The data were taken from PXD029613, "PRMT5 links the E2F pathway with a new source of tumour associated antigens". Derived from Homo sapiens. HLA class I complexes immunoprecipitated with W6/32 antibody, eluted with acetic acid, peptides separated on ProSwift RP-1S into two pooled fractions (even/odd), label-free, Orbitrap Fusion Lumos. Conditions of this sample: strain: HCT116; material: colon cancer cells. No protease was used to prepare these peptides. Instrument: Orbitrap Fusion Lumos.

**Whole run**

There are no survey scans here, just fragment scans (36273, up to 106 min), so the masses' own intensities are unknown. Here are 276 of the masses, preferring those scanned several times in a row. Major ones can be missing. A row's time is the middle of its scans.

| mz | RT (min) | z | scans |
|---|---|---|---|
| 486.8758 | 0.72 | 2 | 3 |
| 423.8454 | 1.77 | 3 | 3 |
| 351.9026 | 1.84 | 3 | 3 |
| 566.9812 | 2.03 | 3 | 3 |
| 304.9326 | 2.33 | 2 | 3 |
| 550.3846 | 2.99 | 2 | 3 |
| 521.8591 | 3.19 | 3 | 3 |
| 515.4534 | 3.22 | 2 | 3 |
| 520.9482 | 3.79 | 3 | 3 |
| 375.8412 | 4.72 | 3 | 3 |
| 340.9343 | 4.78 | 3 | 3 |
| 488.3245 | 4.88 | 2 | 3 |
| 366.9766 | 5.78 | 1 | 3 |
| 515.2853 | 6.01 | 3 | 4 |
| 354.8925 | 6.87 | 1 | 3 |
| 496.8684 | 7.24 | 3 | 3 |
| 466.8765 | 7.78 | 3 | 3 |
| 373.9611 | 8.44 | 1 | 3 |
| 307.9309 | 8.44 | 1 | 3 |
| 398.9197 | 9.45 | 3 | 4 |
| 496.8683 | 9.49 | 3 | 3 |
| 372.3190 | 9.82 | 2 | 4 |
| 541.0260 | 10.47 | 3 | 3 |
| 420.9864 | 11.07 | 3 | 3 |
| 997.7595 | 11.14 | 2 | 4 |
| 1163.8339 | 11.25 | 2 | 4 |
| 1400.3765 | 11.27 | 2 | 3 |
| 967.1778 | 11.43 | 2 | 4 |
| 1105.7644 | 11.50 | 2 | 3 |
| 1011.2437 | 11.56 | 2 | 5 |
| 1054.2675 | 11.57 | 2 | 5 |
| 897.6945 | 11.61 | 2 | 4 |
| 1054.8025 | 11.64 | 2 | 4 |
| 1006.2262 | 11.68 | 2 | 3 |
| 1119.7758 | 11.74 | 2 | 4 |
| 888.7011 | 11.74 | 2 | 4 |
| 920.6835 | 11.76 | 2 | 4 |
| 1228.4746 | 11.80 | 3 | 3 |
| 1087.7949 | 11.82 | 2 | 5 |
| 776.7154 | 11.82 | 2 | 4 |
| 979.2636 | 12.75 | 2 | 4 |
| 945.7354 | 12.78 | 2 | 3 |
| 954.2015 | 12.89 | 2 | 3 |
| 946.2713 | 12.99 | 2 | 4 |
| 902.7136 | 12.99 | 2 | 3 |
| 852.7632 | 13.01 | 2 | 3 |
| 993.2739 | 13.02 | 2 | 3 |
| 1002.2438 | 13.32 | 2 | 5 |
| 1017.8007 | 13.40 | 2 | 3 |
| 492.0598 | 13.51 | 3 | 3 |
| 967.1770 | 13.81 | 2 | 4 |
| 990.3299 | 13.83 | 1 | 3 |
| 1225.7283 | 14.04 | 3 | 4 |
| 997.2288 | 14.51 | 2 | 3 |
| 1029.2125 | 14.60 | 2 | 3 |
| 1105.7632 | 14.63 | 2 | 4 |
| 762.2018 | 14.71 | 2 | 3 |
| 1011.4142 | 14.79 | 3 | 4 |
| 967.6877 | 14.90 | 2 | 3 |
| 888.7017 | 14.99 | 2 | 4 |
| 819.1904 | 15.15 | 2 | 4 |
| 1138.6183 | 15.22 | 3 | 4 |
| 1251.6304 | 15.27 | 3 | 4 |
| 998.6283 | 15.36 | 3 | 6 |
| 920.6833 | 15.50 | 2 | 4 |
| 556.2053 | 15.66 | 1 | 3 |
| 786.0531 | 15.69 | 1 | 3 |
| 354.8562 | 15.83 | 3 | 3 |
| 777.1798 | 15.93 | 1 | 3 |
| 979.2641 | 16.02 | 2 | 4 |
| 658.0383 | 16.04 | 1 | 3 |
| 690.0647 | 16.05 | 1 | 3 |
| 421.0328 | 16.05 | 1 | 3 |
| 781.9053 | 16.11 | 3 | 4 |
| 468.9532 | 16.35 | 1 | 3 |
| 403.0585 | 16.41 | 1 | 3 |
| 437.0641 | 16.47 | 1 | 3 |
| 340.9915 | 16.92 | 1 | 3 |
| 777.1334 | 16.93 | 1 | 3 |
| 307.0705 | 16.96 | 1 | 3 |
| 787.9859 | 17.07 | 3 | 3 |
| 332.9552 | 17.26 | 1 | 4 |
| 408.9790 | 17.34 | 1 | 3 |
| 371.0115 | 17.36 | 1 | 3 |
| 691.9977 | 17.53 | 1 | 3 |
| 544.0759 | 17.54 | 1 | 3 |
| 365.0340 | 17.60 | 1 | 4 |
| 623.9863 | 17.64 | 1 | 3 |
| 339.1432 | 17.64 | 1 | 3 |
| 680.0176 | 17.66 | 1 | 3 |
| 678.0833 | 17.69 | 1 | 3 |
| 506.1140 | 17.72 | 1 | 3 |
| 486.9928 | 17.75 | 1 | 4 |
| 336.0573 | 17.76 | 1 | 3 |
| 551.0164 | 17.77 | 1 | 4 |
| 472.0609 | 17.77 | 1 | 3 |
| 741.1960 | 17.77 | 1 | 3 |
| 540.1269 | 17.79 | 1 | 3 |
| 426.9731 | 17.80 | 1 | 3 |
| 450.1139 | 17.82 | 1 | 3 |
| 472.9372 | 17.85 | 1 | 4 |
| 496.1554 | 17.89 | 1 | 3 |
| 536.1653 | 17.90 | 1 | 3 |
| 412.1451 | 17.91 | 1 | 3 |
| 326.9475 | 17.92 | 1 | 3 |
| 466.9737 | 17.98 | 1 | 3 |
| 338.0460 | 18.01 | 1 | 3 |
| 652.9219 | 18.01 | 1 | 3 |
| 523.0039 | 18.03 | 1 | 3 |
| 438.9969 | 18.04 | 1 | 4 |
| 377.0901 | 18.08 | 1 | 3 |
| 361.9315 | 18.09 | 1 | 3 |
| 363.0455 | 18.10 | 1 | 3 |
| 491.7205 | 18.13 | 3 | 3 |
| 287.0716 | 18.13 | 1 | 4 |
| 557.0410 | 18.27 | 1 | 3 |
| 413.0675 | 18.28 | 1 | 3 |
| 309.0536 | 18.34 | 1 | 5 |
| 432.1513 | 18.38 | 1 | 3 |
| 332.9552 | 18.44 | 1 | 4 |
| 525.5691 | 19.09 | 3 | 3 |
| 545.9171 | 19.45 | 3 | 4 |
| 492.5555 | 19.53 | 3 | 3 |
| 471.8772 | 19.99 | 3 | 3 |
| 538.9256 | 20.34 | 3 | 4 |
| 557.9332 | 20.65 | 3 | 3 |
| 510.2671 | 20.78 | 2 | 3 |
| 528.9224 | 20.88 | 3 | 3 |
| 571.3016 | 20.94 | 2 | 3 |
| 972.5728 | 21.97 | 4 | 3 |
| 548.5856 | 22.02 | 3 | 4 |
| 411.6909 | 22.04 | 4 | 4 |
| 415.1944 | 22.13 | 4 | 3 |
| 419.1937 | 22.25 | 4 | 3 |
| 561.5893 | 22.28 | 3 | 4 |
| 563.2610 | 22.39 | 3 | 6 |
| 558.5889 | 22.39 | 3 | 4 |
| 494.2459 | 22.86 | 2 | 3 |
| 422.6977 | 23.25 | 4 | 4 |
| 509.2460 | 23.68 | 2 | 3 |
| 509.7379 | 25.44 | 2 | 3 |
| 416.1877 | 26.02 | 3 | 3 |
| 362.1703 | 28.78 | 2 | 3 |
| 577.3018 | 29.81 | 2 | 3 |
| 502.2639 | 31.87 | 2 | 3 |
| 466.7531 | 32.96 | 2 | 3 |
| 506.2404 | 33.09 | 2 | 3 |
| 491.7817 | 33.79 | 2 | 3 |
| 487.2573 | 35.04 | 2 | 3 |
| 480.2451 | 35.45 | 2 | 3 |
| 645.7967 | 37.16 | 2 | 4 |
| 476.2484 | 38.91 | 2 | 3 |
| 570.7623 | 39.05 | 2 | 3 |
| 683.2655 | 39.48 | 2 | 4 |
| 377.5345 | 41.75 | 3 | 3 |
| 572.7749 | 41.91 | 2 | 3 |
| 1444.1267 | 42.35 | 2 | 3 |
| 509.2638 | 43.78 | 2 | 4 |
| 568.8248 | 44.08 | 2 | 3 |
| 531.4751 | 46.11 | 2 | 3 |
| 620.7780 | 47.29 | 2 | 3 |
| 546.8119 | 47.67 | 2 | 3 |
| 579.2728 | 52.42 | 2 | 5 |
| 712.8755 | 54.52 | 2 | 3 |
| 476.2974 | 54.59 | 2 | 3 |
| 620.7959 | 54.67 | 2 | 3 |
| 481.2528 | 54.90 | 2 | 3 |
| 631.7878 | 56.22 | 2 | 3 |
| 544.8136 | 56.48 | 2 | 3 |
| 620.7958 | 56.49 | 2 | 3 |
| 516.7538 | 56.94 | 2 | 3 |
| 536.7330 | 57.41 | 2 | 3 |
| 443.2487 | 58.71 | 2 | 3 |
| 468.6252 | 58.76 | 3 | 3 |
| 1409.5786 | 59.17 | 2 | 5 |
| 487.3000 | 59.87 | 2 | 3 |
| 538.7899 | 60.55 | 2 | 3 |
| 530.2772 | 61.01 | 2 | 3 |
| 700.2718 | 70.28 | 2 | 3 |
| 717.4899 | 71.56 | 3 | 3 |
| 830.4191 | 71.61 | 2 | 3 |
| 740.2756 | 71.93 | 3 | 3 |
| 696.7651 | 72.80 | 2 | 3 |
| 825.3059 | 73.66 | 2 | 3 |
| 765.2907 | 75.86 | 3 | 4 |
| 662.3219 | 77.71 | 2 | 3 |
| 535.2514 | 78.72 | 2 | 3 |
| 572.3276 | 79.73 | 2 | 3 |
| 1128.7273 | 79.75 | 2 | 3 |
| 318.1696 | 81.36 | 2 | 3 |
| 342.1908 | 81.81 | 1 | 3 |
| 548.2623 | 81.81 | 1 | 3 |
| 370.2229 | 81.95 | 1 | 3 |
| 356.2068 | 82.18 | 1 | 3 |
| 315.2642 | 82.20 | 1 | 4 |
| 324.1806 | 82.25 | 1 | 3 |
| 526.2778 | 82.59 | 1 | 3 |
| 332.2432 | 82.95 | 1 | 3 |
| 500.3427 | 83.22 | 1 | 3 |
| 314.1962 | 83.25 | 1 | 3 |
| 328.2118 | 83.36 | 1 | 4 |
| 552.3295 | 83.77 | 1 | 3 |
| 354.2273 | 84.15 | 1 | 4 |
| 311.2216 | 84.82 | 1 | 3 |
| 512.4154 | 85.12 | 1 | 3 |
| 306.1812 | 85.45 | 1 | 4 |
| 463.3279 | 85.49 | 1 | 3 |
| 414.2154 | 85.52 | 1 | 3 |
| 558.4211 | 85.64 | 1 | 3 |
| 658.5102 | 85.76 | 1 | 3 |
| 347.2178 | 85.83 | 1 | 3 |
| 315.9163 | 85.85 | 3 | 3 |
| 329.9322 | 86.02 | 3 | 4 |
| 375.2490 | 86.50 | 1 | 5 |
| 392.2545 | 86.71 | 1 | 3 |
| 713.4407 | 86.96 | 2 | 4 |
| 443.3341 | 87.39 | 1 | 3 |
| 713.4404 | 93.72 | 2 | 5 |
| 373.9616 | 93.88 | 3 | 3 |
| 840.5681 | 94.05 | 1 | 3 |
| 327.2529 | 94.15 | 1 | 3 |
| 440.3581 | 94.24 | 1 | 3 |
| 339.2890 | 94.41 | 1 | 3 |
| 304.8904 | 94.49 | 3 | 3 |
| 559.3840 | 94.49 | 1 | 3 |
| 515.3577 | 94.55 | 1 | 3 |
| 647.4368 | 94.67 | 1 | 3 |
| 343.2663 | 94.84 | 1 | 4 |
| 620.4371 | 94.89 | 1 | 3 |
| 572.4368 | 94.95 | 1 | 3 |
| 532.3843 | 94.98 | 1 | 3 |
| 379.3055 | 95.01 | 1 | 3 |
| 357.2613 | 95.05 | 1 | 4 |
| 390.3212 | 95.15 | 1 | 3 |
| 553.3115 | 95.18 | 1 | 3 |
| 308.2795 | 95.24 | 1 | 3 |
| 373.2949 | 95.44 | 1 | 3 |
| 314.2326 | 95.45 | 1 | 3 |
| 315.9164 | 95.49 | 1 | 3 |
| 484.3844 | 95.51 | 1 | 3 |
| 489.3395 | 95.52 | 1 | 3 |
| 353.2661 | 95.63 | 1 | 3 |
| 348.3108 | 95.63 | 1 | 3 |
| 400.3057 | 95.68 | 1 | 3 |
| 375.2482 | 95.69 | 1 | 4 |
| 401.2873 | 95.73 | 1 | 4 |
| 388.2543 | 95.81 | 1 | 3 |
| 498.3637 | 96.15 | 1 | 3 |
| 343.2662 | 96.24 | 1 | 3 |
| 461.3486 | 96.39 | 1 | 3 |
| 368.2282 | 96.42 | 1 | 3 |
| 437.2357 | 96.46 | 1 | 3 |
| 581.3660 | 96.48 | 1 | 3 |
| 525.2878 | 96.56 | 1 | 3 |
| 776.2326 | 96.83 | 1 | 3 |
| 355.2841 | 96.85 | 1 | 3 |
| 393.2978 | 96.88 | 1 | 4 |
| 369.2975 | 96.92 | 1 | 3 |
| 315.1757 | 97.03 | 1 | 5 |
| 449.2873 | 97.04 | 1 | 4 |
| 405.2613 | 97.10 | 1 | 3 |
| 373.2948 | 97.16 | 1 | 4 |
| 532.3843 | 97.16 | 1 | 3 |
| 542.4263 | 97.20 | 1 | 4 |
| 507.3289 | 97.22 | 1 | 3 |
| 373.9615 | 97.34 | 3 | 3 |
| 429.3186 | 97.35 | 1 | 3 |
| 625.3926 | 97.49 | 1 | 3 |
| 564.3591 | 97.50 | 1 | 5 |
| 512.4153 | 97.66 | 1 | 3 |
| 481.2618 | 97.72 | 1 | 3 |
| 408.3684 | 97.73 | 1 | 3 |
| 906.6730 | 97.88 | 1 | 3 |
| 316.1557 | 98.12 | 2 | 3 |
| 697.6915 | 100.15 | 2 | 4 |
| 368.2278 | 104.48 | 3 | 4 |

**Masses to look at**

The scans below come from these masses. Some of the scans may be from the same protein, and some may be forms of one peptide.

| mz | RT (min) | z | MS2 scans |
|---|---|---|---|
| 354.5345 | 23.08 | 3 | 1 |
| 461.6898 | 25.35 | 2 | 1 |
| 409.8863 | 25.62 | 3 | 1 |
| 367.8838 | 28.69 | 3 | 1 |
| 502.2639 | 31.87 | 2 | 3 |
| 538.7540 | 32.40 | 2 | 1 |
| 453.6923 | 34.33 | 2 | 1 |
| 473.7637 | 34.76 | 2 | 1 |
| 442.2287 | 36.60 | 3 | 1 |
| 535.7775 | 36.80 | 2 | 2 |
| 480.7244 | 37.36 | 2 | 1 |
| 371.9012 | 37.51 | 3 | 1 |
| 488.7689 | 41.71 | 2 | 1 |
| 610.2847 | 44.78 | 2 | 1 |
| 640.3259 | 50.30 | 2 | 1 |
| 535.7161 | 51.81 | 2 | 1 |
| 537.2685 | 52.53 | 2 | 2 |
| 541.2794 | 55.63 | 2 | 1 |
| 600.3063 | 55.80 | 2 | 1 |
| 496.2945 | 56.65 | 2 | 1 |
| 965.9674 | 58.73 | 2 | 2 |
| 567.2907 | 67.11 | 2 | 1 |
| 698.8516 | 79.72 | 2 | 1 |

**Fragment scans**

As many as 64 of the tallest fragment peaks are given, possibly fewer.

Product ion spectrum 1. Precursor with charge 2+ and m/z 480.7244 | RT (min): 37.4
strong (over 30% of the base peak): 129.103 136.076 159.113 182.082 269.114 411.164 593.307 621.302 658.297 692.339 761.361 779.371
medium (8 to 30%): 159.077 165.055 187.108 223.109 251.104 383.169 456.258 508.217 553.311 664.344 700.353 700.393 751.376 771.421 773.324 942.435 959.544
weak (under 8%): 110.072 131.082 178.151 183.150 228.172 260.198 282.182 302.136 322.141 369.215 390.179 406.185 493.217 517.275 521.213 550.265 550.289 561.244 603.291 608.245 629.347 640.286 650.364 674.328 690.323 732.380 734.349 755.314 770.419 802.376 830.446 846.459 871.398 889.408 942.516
Leading candidate: ASDHPIASY
Conf.: firm, 99%
From: Pleckstrin homology domain-containing family M member 1 (PLEKHM1, Q9Y4G2)
Ion assignments: imm. H = 110.072, a2 = 131.082, imm. Y = 136.076, b2 = 159.077, y1 = 182.082, y2-H2O = 251.104, y2 = 269.114, int. PIA = 282.182, y3-H2O = 322.141, int. PIAS = 369.215, a4 = 383.169, b4 = 411.164, b5 = 508.217, y5 = 550.289, a6 = 593.307, b6-H2O = 603.291, b6 = 621.302, a7 = 664.344, b7-H2O = 674.328, b7 = 692.339, a8 = 751.376, b8-H2O = 761.361, b8 = 779.371, y7 = 802.376, y8-H2O = 871.398, y8 = 889.408

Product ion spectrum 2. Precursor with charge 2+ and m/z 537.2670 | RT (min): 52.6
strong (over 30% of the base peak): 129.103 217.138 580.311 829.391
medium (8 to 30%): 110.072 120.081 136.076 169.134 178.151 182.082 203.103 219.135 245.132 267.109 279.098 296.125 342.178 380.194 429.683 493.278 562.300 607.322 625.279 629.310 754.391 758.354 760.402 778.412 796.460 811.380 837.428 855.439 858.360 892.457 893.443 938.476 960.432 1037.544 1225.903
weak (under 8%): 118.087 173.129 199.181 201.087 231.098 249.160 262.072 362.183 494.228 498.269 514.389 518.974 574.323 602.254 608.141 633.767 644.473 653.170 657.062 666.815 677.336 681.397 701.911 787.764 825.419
Leading candidate: HELLSPTNY
Conf.: firm, 99%
From: Beta-mannosidase (MANBA, O00462)
Ion assignments: imm. H = 110.072, imm. Y = 136.076, y1 = 182.082, b2 = 267.109, y2-NH3 = 279.098, y2 = 296.125, b3-H2O = 362.183, b3 = 380.194, b4 = 493.278, y4 = 494.228, b5-H2O = 562.300, b5 = 580.311, b7-H2O = 760.402, b7 = 778.412, b8 = 892.457

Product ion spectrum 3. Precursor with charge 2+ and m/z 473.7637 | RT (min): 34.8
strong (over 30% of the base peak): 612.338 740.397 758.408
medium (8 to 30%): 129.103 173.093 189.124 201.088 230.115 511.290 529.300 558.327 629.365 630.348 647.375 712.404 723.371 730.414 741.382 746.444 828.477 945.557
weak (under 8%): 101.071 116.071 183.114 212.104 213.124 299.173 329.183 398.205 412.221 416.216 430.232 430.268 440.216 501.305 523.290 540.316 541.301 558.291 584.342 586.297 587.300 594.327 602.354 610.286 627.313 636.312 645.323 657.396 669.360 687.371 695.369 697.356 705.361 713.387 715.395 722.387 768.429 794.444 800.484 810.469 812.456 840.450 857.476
Leading candidate: AEKSITQVA
Conf.: firm, 99%
From: E3 SUMO-protein ligase ZNF451 (ZNF451, Q9Y4E5)
Ion assignments: imm. Q = 101.071, a2 = 173.093, y2 = 189.124, b2 = 201.088, int. TQ-H2O = 212.104, int. TQ = 230.115, y3-H2O = 299.173, b3 = 329.183, b4-H2O = 398.205, b4 = 416.216, int. SITQ = 430.232, int. KSIT = 430.268, a5 = 501.305, b5-H2O = 511.290, b5 = 529.300, a6 = 602.354, b6-H2O = 612.338, b6 = 630.348, a7 = 730.414, b7-H2O = 740.397, b7-NH3 = 741.382, y7 = 746.444, b7 = 758.408, b8-NH3 = 840.450, b8 = 857.476

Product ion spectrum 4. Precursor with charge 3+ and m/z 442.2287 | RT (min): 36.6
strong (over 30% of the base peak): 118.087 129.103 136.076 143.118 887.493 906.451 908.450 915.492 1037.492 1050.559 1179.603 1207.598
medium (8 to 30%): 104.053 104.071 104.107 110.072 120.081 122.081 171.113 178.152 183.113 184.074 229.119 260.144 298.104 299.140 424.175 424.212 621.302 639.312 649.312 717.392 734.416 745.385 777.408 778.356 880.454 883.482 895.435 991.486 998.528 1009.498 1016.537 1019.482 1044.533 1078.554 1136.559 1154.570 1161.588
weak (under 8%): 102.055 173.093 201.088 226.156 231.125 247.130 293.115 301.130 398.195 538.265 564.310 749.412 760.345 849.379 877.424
Leading candidate: GLMKGKHYYEV
Conf.: firm, 99%
From: ATP-dependent RNA helicase DDX1 (DDX1, Q92499)
Ion assignments: imm. E = 102.055, imm. M = 104.053, imm. H = 110.072, y1 = 118.087, imm. Y = 136.076, a2 = 143.118, b2 = 171.113, y2-H2O = 229.119, y2 = 247.130, b7-H2O = 734.416, y7-H2O = 877.424, a8 = 887.493, y7 = 895.435, b8 = 915.492, a9 = 1050.559, b9 = 1078.554, y9-H2O = 1136.559, y9 = 1154.570, a10 = 1179.603, b10 = 1207.598

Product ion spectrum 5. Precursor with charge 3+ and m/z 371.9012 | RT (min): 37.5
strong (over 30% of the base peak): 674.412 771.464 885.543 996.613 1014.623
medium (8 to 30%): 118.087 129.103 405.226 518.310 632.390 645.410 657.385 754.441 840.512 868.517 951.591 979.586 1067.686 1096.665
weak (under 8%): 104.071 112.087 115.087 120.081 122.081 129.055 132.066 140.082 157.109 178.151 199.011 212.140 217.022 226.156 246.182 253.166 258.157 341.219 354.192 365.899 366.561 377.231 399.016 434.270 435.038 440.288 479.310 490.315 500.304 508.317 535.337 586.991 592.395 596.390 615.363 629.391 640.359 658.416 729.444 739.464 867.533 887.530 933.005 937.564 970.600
Leading candidate: RTFLRPPKV
Conf.: firm, 99%
From: DnaJ homolog subfamily C member 8 (DNAJC8, O75937)
Ion assignments: imm. R-NH3 = 112.087, y1 = 118.087, imm. F = 120.081, int. PK = 226.156, y2 = 246.182, b2 = 258.157, parent-H2O+++ = 365.899, a3 = 377.231, b3 = 405.226, y4 = 440.288, int. RPPK = 479.310, a4 = 490.315, b4-H2O = 500.304, b4 = 518.310, y5 = 596.390, b5-NH3 = 657.385, b5 = 674.412, b6-NH3 = 754.441, b6 = 771.464, b7 = 868.517, b8-NH3 = 979.586, b8 = 996.613

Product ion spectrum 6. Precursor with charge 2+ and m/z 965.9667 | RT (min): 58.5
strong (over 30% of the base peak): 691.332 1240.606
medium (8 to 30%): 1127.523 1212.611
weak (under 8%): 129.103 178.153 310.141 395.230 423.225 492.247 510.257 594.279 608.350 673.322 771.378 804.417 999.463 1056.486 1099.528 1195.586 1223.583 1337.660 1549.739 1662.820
Leading candidate: NSEAARAANNGALPPDLSY
Conf.: good, 90%
From: Cytochrome c1, heme protein, mitochondrial (CYC1, P08574)
Ion assignments: int. PPD = 310.141, int. LPPD = 423.225, int. PPDLS = 510.257, y5 = 594.279, y6-H2O = 673.322, y6 = 691.332, b8 = 771.378, y7 = 804.417, b10 = 999.463, b11 = 1056.486, a12 = 1099.528, b12 = 1127.523, a13 = 1212.611, b13-NH3 = 1223.583, b13 = 1240.606, b14 = 1337.660, b16 = 1549.739, b17 = 1662.820

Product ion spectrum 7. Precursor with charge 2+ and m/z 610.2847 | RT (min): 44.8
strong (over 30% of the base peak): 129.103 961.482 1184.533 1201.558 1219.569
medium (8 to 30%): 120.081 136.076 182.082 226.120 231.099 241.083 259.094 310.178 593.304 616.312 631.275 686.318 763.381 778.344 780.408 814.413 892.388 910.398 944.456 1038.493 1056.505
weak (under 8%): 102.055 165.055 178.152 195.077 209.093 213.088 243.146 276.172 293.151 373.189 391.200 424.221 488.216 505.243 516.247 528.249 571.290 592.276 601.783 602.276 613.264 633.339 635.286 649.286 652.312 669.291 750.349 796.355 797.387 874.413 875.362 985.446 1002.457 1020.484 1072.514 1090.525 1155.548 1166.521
Leading candidate: EEFKDFNKY
Conf.: firm, 99%
From: Lysine-specific demethylase 4B (KDM4B, O94953)
Ion assignments: a1 = 102.055, imm. F = 120.081, imm. Y = 136.076, y1 = 182.082, a2 = 231.099, b2-H2O = 241.083, int. NK = 243.146, b2 = 259.094, int. FK = 276.172, y2-NH3 = 293.151, y2 = 310.178, int. FKD = 391.200, y3 = 424.221, int. KDFN = 505.243, b4-H2O = 516.247, y4 = 571.290, b5-H2O = 631.275, b5 = 649.286, y5-NH3 = 669.291, y5 = 686.318, b6-H2O = 778.344, b6 = 796.355, y6-NH3 = 797.387, y6 = 814.413, b7-H2O = 892.388, b7 = 910.398, y7-NH3 = 944.456, y7 = 961.482, b8-H2O = 1020.484, b8 = 1038.493, y8-H2O = 1072.514, y8 = 1090.525, parent = 1219.569

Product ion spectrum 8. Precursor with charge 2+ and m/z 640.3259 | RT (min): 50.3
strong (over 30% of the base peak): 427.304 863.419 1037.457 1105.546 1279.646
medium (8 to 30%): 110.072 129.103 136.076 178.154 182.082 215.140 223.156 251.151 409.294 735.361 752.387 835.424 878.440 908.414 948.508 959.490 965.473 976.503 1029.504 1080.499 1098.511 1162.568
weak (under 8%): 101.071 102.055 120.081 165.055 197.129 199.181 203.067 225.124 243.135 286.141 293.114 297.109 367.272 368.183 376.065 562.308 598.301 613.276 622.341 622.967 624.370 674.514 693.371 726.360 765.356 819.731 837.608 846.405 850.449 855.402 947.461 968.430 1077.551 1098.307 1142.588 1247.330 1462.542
Leading candidate: HLAEFHQIEGV
Conf.: firm, 99%
From: Phenylalanine--tRNA ligase alpha subunit (FARSA, Q9Y285)
Ion assignments: imm. Q = 101.071, imm. E = 102.055, imm. H = 110.072, imm. F = 120.081, a2 = 223.156, b2 = 251.151, y3-H2O = 286.141, b6++ = 368.183, b5 = 598.301, b6 = 735.361, a7 = 835.424, b7 = 863.419, a8 = 948.508, b8 = 976.503, y9 = 1029.504, a9 = 1077.551, b9 = 1105.546, y10 = 1142.588, b10 = 1162.568, parent = 1279.646

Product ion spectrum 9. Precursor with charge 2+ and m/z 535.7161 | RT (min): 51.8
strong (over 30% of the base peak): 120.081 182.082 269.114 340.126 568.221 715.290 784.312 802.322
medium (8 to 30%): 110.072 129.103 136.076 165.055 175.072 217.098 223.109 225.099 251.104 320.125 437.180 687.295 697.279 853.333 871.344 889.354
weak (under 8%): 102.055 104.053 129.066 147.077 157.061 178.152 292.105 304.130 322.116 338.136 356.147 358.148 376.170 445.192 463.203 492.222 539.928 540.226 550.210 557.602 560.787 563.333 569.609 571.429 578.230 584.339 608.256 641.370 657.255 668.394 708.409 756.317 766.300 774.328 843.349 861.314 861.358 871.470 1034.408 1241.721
Leading candidate: HSDPMFSSY
Conf.: firm, 99%
From: Histone-lysine N-methyltransferase NSD3 (NSD3, Q9BZ95)
Ion assignments: imm. M = 104.053, imm. H = 110.072, imm. F = 120.081, imm. Y = 136.076, int. SS-CO = 147.077, int. SS-H2O = 157.061, int. SS = 175.072, y1 = 182.082, b2 = 225.099, y2-H2O = 251.104, y2 = 269.114, b3-H2O = 322.116, y3-H2O = 338.136, b3 = 340.126, y3 = 356.147, b6++ = 358.148, int. PMF = 376.170, b4 = 437.180, int. PMFS = 463.203, a5 = 540.226, b5-H2O = 550.210, b5 = 568.221, a6 = 687.295, b6-H2O = 697.279, b6 = 715.290, a7 = 774.328, b7-H2O = 784.312, b7 = 802.322, a8 = 861.358, b8-H2O = 871.344, b8 = 889.354

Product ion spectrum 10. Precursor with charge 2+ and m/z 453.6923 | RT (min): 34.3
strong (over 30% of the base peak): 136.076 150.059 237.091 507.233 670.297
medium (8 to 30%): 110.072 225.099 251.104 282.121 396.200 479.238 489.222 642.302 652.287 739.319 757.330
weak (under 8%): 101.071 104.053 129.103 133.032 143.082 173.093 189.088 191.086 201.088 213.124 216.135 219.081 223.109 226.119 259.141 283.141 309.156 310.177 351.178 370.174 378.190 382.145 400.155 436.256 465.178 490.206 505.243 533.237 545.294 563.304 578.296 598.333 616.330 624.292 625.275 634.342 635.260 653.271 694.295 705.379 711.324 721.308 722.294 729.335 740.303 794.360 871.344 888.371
Leading candidate: HSGPQYSM
Conf.: firm, 99%
From: E3 ubiquitin-protein ligase TRIM33 (TRIM33, Q9UPN9)
Ion assignments: imm. Q = 101.071, imm. M = 104.053, imm. H = 110.072, imm. Y = 136.076, y1 = 150.059, y2-H2O = 219.081, int. YS-CO = 223.109, b2 = 225.099, int. PQ = 226.119, y2 = 237.091, int. YS = 251.104, b3 = 282.121, int. GPQ = 283.141, int. SGPQ = 370.174, y3-H2O = 382.145, y3 = 400.155, a5 = 479.238, b5-H2O = 489.222, b5-NH3 = 490.206, b5 = 507.233, a6 = 642.302, b6-H2O = 652.287, b6-NH3 = 653.271, b6 = 670.297, a7 = 729.335, b7-H2O = 739.319, b7-NH3 = 740.303, b7 = 757.330

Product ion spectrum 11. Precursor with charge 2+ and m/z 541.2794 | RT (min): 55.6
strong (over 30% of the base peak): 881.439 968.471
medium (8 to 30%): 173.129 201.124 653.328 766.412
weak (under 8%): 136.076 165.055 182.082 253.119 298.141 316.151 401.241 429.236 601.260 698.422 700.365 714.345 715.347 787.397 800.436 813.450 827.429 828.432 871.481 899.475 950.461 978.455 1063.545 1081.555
Leading candidate: ISDLIRDSY
Conf.: firm, 99%
From: TBC1 domain family member 8 (TBC1D8, O95759)
Ion assignments: imm. Y = 136.076, a2 = 173.129, y1 = 182.082, b2 = 201.124, b3-H2O = 298.141, b3 = 316.151, a4 = 401.241, b4 = 429.236, y5 = 653.328, b6 = 698.422, y6 = 766.412, b7 = 813.450, y7 = 881.439, y8-H2O = 950.461, y8 = 968.471, parent = 1081.555

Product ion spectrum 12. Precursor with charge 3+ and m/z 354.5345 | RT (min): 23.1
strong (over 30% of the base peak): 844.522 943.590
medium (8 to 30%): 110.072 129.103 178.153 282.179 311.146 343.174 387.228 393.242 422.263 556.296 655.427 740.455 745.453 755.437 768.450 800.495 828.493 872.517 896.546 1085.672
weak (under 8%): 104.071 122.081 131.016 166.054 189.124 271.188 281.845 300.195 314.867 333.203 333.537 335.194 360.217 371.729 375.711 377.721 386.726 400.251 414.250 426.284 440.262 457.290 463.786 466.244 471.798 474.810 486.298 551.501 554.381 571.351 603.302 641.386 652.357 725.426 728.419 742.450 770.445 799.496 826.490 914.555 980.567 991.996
Leading candidate: RADGRIVKM[Oxidation]
Conf.: good, 85%
From: 26S proteasome non-ATPase regulatory subunit 12 (PSMD12, O00232)
Ion assignments: y1 = 166.054, parent-CH4SO+++ = 333.203, parent-CH4SO+++ isotope = 333.537, b6++ = 335.194, b3 = 343.174, y6++ = 360.217, b8-NH3++ = 440.262, b5 = 556.296, b6-NH3 = 652.357, y6-CH4SO = 655.427, a7 = 740.455, b7 = 768.450, b8 = 896.546

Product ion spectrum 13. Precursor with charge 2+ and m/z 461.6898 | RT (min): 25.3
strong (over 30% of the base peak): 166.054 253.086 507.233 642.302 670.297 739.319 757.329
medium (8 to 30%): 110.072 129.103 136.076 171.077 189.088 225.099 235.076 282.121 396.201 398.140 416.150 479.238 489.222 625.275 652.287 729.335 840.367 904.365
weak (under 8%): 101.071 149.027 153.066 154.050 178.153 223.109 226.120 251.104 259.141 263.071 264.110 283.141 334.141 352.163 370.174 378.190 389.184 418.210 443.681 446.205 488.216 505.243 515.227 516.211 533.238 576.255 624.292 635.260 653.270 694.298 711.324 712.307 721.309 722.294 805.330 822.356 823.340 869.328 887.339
Compared with scan 10, this peptide measures about 16.00 Da heavier. Recurring here: that scan's b2, b3, b5, b6 and b7. Moved by the same mass: scan 10's y1 to 166.054, y2 to 253.086, y3 to 416.150.
Leading candidate: HSGPQYSM[Oxidation]
Conf.: firm, 99%
From: E3 ubiquitin-protein ligase TRIM33 (TRIM33, Q9UPN9)
Ion assignments: imm. Q = 101.071, imm. H = 110.072, imm. Y = 136.076, y1 = 166.054, y2-CH4SO = 189.088, int. YS-CO = 223.109, b2 = 225.099, int. PQ = 226.120, y2-H2O = 235.076, int. YS = 251.104, y2 = 253.086, b3-H2O = 264.110, b3 = 282.121, int. GPQ = 283.141, int. SGPQ = 370.174, int. PQY = 389.184, y3-H2O = 398.140, y3 = 416.150, int. GPQY = 446.205, a5 = 479.238, b5-H2O = 489.222, b5 = 507.233, a6 = 642.302, b6-H2O = 652.287, b6-NH3 = 653.270, b6 = 670.297, a7 = 729.335, b7-H2O = 739.319, b7 = 757.329

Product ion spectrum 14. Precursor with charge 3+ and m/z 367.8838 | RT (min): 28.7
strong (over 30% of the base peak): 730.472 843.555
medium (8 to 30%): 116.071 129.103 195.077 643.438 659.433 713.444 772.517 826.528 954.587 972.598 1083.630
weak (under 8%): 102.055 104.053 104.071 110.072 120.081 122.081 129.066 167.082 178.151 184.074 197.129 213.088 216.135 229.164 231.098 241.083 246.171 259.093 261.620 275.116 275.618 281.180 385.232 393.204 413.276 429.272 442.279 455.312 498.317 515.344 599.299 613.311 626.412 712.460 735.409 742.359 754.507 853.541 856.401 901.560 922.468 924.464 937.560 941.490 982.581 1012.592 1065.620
Leading candidate: EELSKLRRA
Conf.: firm, 99%
From: Programmed cell death 6-interacting protein (PDCD6IP, Q8WUM4)
Ion assignments: a1 = 102.055, int. SK = 216.135, a2 = 231.098, b2-H2O = 241.083, b2 = 259.093, y3-NH3 = 385.232, y7-H2O++ = 413.276, y4-NH3 = 498.317, y4 = 515.344, y5-NH3 = 626.412, y5 = 643.438, y6-H2O = 712.460, y6-NH3 = 713.444, y6 = 730.472, y7-NH3 = 826.528, y7 = 843.555, y8-H2O = 954.587, y8 = 972.598, b8 = 1012.592

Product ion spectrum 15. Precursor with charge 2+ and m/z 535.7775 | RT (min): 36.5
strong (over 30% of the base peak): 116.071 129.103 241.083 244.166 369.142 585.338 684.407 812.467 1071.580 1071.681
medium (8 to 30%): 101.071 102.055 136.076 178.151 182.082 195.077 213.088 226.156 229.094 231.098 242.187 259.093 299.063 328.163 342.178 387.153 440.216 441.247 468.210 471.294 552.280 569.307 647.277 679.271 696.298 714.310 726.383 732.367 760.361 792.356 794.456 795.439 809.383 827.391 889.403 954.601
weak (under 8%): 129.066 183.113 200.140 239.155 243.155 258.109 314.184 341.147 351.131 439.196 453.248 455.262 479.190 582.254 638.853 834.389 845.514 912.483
Leading candidate: EEQVNNIKP
Conf.: firm, 99%
From: Protein diaphanous homolog 3 (DIAPH3, Q9NSV4)
Ion assignments: imm. Q = 101.071, a1 = 102.055, y1 = 116.071, y2-H2O = 226.156, int. NN = 229.094, a2 = 231.098, b2-H2O = 241.083, int. IK = 242.187, y2 = 244.166, int. EQ = 258.109, b2 = 259.093, int. VNN = 328.163, int. QVN = 342.178, b3-H2O = 369.142, b3 = 387.153, int. VNNI = 441.247, b4-H2O = 468.210, y4 = 471.294, b5-H2O = 582.254, y5 = 585.338, y6 = 684.407, b6-H2O = 696.298, b6 = 714.310, y7-NH3 = 795.439, b7-H2O = 809.383, y7 = 812.467, b7 = 827.391

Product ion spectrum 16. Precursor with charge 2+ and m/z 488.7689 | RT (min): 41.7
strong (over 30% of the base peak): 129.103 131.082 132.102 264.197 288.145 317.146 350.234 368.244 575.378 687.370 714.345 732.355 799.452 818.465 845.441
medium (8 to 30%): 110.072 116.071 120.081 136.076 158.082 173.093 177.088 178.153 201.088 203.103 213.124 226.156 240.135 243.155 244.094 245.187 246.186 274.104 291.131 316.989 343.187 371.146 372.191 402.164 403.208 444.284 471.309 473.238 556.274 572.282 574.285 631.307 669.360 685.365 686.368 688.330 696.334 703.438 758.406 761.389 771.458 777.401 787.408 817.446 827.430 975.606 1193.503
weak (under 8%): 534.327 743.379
Leading candidate: SADQKTTLL
Conf.: firm, 99%
From: Protein diaphanous homolog 3 (DIAPH3, Q9NSV4) (or a close relative)
Ion assignments: a2 = 131.082, y1 = 132.102, y2 = 245.187, b3 = 274.104, int. DQK = 372.191, b4 = 402.164, int. KTTL = 444.284, int. DQKT = 473.238, y5 = 575.378, b6 = 631.307, y6 = 703.438, b7-H2O = 714.345, b7 = 732.355, a8 = 817.446, y7 = 818.465, b8-H2O = 827.430, b8 = 845.441

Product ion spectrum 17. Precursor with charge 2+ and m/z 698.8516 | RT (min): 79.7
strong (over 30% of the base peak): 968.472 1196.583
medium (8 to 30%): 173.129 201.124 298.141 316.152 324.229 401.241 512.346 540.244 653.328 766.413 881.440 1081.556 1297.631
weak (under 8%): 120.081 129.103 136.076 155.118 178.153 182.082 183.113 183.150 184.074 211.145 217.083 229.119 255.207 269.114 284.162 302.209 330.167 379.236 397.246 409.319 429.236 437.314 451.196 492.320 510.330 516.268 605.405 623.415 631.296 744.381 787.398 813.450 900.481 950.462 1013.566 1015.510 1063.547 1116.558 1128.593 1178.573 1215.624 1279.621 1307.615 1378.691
Compared with scan 11, the neutral mass is about 315.14 Da heavier. Shared peaks include that scan's y1, y5, y6, y7 and y8. Shifted by that mass: that scan's b2 to 516.268 (b5 here), b3 to 631.296 (b6 here), b4 to 744.381 (b7 here), b6 to 1013.566 (b9 here), b7 to 1128.593 (b10 here).
Leading candidate: VTDISDLIRDSY
Conf.: firm, 99%
From: TBC1 domain family member 8 (TBC1D8, O95759)
Ion assignments: imm. Y = 136.076, a2 = 173.129, y1 = 182.082, b2-H2O = 183.113, b2 = 201.124, int. TD = 217.083, int. DI = 229.119, y2 = 269.114, b3-H2O = 298.141, b3 = 316.152, int. TDI = 330.167, a4 = 401.241, b4 = 429.236, b5 = 516.268, y4 = 540.244, b6 = 631.296, y5 = 653.328, b7 = 744.381, y6 = 766.413, y7 = 881.440, y8-H2O = 950.462, y8 = 968.472, b9 = 1013.566, y9-H2O = 1063.547, y9 = 1081.556, b10 = 1128.593, y10-H2O = 1178.573, y10 = 1196.583, b11 = 1215.624, y11-H2O = 1279.621, y11 = 1297.631

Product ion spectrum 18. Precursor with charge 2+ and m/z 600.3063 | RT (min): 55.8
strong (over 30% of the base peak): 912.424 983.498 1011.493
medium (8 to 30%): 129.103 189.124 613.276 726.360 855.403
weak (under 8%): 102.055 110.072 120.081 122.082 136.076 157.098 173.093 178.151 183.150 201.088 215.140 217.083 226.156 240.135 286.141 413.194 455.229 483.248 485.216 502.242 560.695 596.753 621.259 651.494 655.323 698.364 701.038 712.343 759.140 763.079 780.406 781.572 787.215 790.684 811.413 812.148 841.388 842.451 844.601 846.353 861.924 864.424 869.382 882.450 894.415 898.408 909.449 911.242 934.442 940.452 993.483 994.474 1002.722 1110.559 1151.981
Leading candidate: AEFHQIEGVVA
Conf.: firm, 99%
From: Phenylalanine--tRNA ligase alpha subunit (FARSA, Q9Y285)
Ion assignments: imm. E = 102.055, imm. H = 110.072, imm. F = 120.081, int. GV-CO = 129.103, int. GV = 157.098, a2 = 173.093, y2 = 189.124, b2 = 201.088, int. EGV = 286.141, int. FHQ = 413.194, b4 = 485.216, b5 = 613.276, a6 = 698.364, b6 = 726.360, b7 = 855.403, b8-H2O = 894.415, b8 = 912.424, a9 = 983.498, b9-H2O = 993.483, b9-NH3 = 994.474, b9 = 1011.493, b10 = 1110.559

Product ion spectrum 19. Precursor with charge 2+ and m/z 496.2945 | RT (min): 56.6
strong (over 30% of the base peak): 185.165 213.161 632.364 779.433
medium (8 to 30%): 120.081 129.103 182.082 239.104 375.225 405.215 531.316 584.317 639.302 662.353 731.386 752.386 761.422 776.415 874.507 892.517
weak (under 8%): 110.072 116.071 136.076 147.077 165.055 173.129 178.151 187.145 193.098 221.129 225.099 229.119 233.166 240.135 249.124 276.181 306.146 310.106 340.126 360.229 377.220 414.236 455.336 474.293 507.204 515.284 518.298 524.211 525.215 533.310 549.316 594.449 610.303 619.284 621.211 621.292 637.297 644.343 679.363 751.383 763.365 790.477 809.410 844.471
Leading candidate: VLFTGVKEV
Conf.: firm, 99%
From: Sorting nexin-5 (SNX5, Q9Y5X3)
Ion assignments: imm. F = 120.081, a2 = 185.165, b2 = 213.161, int. FT-CO = 221.129, y2-H2O = 229.119, int. FT = 249.124, int. FTG = 306.146, b3 = 360.229, y3 = 375.225, int. FTGV = 405.215, int. GVKE = 414.236, y4 = 474.293, b5 = 518.298, y5 = 531.316, y6 = 632.364, y7-H2O = 761.422, y7 = 779.433, b8 = 874.507, y8 = 892.517

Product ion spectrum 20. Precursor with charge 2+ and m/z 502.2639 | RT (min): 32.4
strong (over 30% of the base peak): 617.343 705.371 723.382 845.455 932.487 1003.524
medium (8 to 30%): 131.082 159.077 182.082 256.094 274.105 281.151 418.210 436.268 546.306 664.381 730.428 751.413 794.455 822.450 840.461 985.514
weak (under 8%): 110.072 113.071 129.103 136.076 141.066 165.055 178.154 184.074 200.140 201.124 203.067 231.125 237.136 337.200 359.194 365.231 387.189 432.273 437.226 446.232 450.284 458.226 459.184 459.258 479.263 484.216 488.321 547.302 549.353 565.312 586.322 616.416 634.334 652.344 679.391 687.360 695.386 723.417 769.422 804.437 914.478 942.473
Leading candidate: ASDIAKHVY
Conf.: firm, 99%
From: Ubiquitin-like protein 3 (UBL3, O95164)
Ion assignments: imm. H = 110.072, a2 = 131.082, imm. Y = 136.076, b2-H2O = 141.066, b2 = 159.077, y1 = 182.082, int. AK = 200.140, int. SD = 203.067, int. HV = 237.136, b3-H2O = 256.094, b3 = 274.105, y2 = 281.151, int. AKH = 337.200, a4 = 359.194, int. KHV = 365.231, b4 = 387.189, y3 = 418.210, int. AKHV = 436.268, int. IAKH = 450.284, b5 = 458.226, y4 = 546.306, b6 = 586.322, y5 = 617.343, a7 = 695.386, b7-H2O = 705.371, b7 = 723.382, y6 = 730.428, a8 = 794.455, b8-H2O = 804.437, b8 = 822.450, y7 = 845.455, y8-H2O = 914.478, y8 = 932.487, parent = 1003.524

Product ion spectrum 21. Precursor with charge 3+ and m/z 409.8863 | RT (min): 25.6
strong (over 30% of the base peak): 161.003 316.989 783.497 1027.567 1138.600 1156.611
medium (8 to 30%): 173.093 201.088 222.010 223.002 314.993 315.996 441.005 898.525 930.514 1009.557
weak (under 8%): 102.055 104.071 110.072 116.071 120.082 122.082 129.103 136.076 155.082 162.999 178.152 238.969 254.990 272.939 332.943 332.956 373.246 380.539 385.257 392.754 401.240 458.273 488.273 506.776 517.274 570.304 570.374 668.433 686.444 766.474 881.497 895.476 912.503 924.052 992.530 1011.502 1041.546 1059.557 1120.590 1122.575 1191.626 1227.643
Leading candidate: AEEDGRGKLRP
Conf.: firm, 99%
From: Lysine-specific demethylase 4B (KDM4B, O94953)
Ion assignments: imm. E = 102.055, y1 = 116.071, a2 = 173.093, b2 = 201.088, y3 = 385.257, y5 = 570.374, y7-NH3 = 766.474, y7 = 783.497, y8-NH3 = 881.497, y8 = 898.525, y9-H2O = 1009.557, y9 = 1027.567, y10-H2O = 1138.600, y10 = 1156.611, parent = 1227.643

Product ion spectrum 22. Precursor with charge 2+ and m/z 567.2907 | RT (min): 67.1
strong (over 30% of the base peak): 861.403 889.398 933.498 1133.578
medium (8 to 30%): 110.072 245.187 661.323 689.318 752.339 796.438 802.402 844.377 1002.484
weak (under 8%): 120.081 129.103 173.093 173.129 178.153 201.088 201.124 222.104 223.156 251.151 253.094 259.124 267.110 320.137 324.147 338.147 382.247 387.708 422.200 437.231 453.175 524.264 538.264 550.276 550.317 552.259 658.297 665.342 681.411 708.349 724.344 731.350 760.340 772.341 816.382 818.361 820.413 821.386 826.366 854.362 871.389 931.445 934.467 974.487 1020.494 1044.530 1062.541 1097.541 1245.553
Leading candidate: AEHDLWHII
Conf.: firm, 99%
From: Cyclin-dependent kinase 8 (CDK8, P49336) (or a close relative)
Ion assignments: imm. H = 110.072, a2 = 173.093, b2 = 201.088, int. HI-CO = 223.156, y2 = 245.187, int. HI = 251.151, int. HD = 253.094, int. EH = 267.110, b3-H2O = 320.137, int. WH = 324.147, b3 = 338.147, y3 = 382.247, int. LWH = 437.231, b4 = 453.175, y4-H2O = 550.317, int. HDLW = 552.259, y5 = 681.411, a6 = 724.344, b6 = 752.339, y6 = 796.438, a7 = 861.403, b7-H2O = 871.389, b7 = 889.398, y7 = 933.498, a8 = 974.487, b8 = 1002.484, y8-H2O = 1044.530, y8 = 1062.541, parent = 1133.578

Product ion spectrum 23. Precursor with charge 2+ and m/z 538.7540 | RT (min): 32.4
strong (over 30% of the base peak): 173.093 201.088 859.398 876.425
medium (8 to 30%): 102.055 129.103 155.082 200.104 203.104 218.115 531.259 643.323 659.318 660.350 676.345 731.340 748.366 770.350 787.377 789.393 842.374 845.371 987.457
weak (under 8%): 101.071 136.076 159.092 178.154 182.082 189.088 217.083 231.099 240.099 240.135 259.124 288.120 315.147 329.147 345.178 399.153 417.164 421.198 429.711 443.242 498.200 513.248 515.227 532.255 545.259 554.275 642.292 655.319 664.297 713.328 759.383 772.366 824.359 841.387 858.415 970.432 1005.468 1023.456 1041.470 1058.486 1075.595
Leading candidate: AESEKWQQA
Conf.: firm, 99%
From: 26S proteasome non-ATPase regulatory subunit 12 (PSMD12, O00232)
Ion assignments: imm. Q = 101.071, imm. E = 102.055, imm. W = 159.092, a2 = 173.093, int. ES-CO = 189.088, y2-H2O = 200.104, b2 = 201.088, int. ES = 217.083, y2 = 218.115, b3 = 288.120, int. WQ = 315.147, y3-NH3 = 329.147, int. SEK = 345.178, b4-H2O = 399.153, b4 = 417.164, b7-H2O++ = 421.198, y7-H2O++ = 429.711, int. KWQ = 443.242, y4-NH3 = 515.227, int. SEKW = 531.259, y4 = 532.255, b5 = 545.259, y5-NH3 = 643.323, y5 = 660.350, b6-H2O = 713.328, b6 = 731.340, y6-NH3 = 772.366, y6 = 789.393, b7-H2O = 841.387, b7-NH3 = 842.374, y7-H2O = 858.415, b7 = 859.398, y7 = 876.425, b8-NH3 = 970.432, b8 = 987.457, y8 = 1005.468

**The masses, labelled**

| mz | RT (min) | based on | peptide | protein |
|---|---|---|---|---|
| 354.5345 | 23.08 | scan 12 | RADGRIVKM[Oxidation] | PSMD12 |
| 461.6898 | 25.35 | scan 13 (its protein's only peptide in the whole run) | HSGPQYSM[Oxidation] | TRIM33 (rests on one peptide) |
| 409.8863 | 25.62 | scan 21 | AEEDGRGKLRP | KDM4B |
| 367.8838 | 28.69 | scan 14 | EELSKLRRA | PDCD6IP |
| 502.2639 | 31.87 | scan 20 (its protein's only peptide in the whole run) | ASDIAKHVY | UBL3 (rests on one peptide) |
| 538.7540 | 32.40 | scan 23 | AESEKWQQA | PSMD12 |
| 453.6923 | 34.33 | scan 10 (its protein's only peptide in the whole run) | HSGPQYSM | TRIM33 (rests on one peptide) |
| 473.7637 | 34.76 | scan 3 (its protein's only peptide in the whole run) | AEKSITQVA | ZNF451 (rests on one peptide) |
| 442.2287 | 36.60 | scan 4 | GLMKGKHYYEV | DDX1 |
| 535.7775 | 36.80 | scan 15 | EEQVNNIKP | DIAPH3 |
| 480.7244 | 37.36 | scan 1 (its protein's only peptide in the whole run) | ASDHPIASY | PLEKHM1 (rests on one peptide) |
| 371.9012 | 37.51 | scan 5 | RTFLRPPKV | DNAJC8 |
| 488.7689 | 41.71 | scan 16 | SADQKTTLL | DIAPH3 (or a close relative) |
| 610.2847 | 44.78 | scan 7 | EEFKDFNKY | KDM4B |
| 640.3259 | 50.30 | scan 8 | HLAEFHQIEGV | FARSA |
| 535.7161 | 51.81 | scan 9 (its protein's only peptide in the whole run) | HSDPMFSSY | NSD3 (rests on one peptide) |
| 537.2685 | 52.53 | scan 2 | HELLSPTNY | MANBA |
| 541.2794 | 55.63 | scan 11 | ISDLIRDSY | TBC1D8 |
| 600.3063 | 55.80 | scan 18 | AEFHQIEGVVA | FARSA |
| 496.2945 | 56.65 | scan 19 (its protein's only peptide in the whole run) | VLFTGVKEV | SNX5 (rests on one peptide) |
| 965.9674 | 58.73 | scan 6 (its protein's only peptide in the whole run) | NSEAARAANNGALPPDLSY | CYC1 (rests on one peptide) |
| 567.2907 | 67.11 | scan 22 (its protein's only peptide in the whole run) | AEHDLWHII | CDK8 (or a close relative) (rests on one peptide) |
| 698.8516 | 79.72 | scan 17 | VTDISDLIRDSY | TBC1D8 |

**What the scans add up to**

- Scans 7 and 21: 2 peptides of Lysine-specific demethylase 4B (KDM4B, O94953). These scans cover residues 23-31 and 437-447 of its 1096 residues.
- Scans 8 and 18: 2 peptides of Phenylalanine--tRNA ligase alpha subunit (FARSA, Q9Y285). These scans cover residues 366-378 of its 508 residues.
- Scans 11 and 17: 2 peptides of TBC1 domain family member 8 (TBC1D8, O95759). These scans cover residues 757-768 of its 1140 residues.
- Scans 12 and 23: 2 peptides of 26S proteasome non-ATPase regulatory subunit 12 (PSMD12, O00232). These scans cover residues 8-16 and 258-266 of its 456 residues.
- Scans 15 and 16: 2 peptides of Protein diaphanous homolog 3 (DIAPH3, Q9NSV4). These scans cover residues 810-818 and 875-883 of its 1193 residues. 1 of the peptides could also come from a close relative.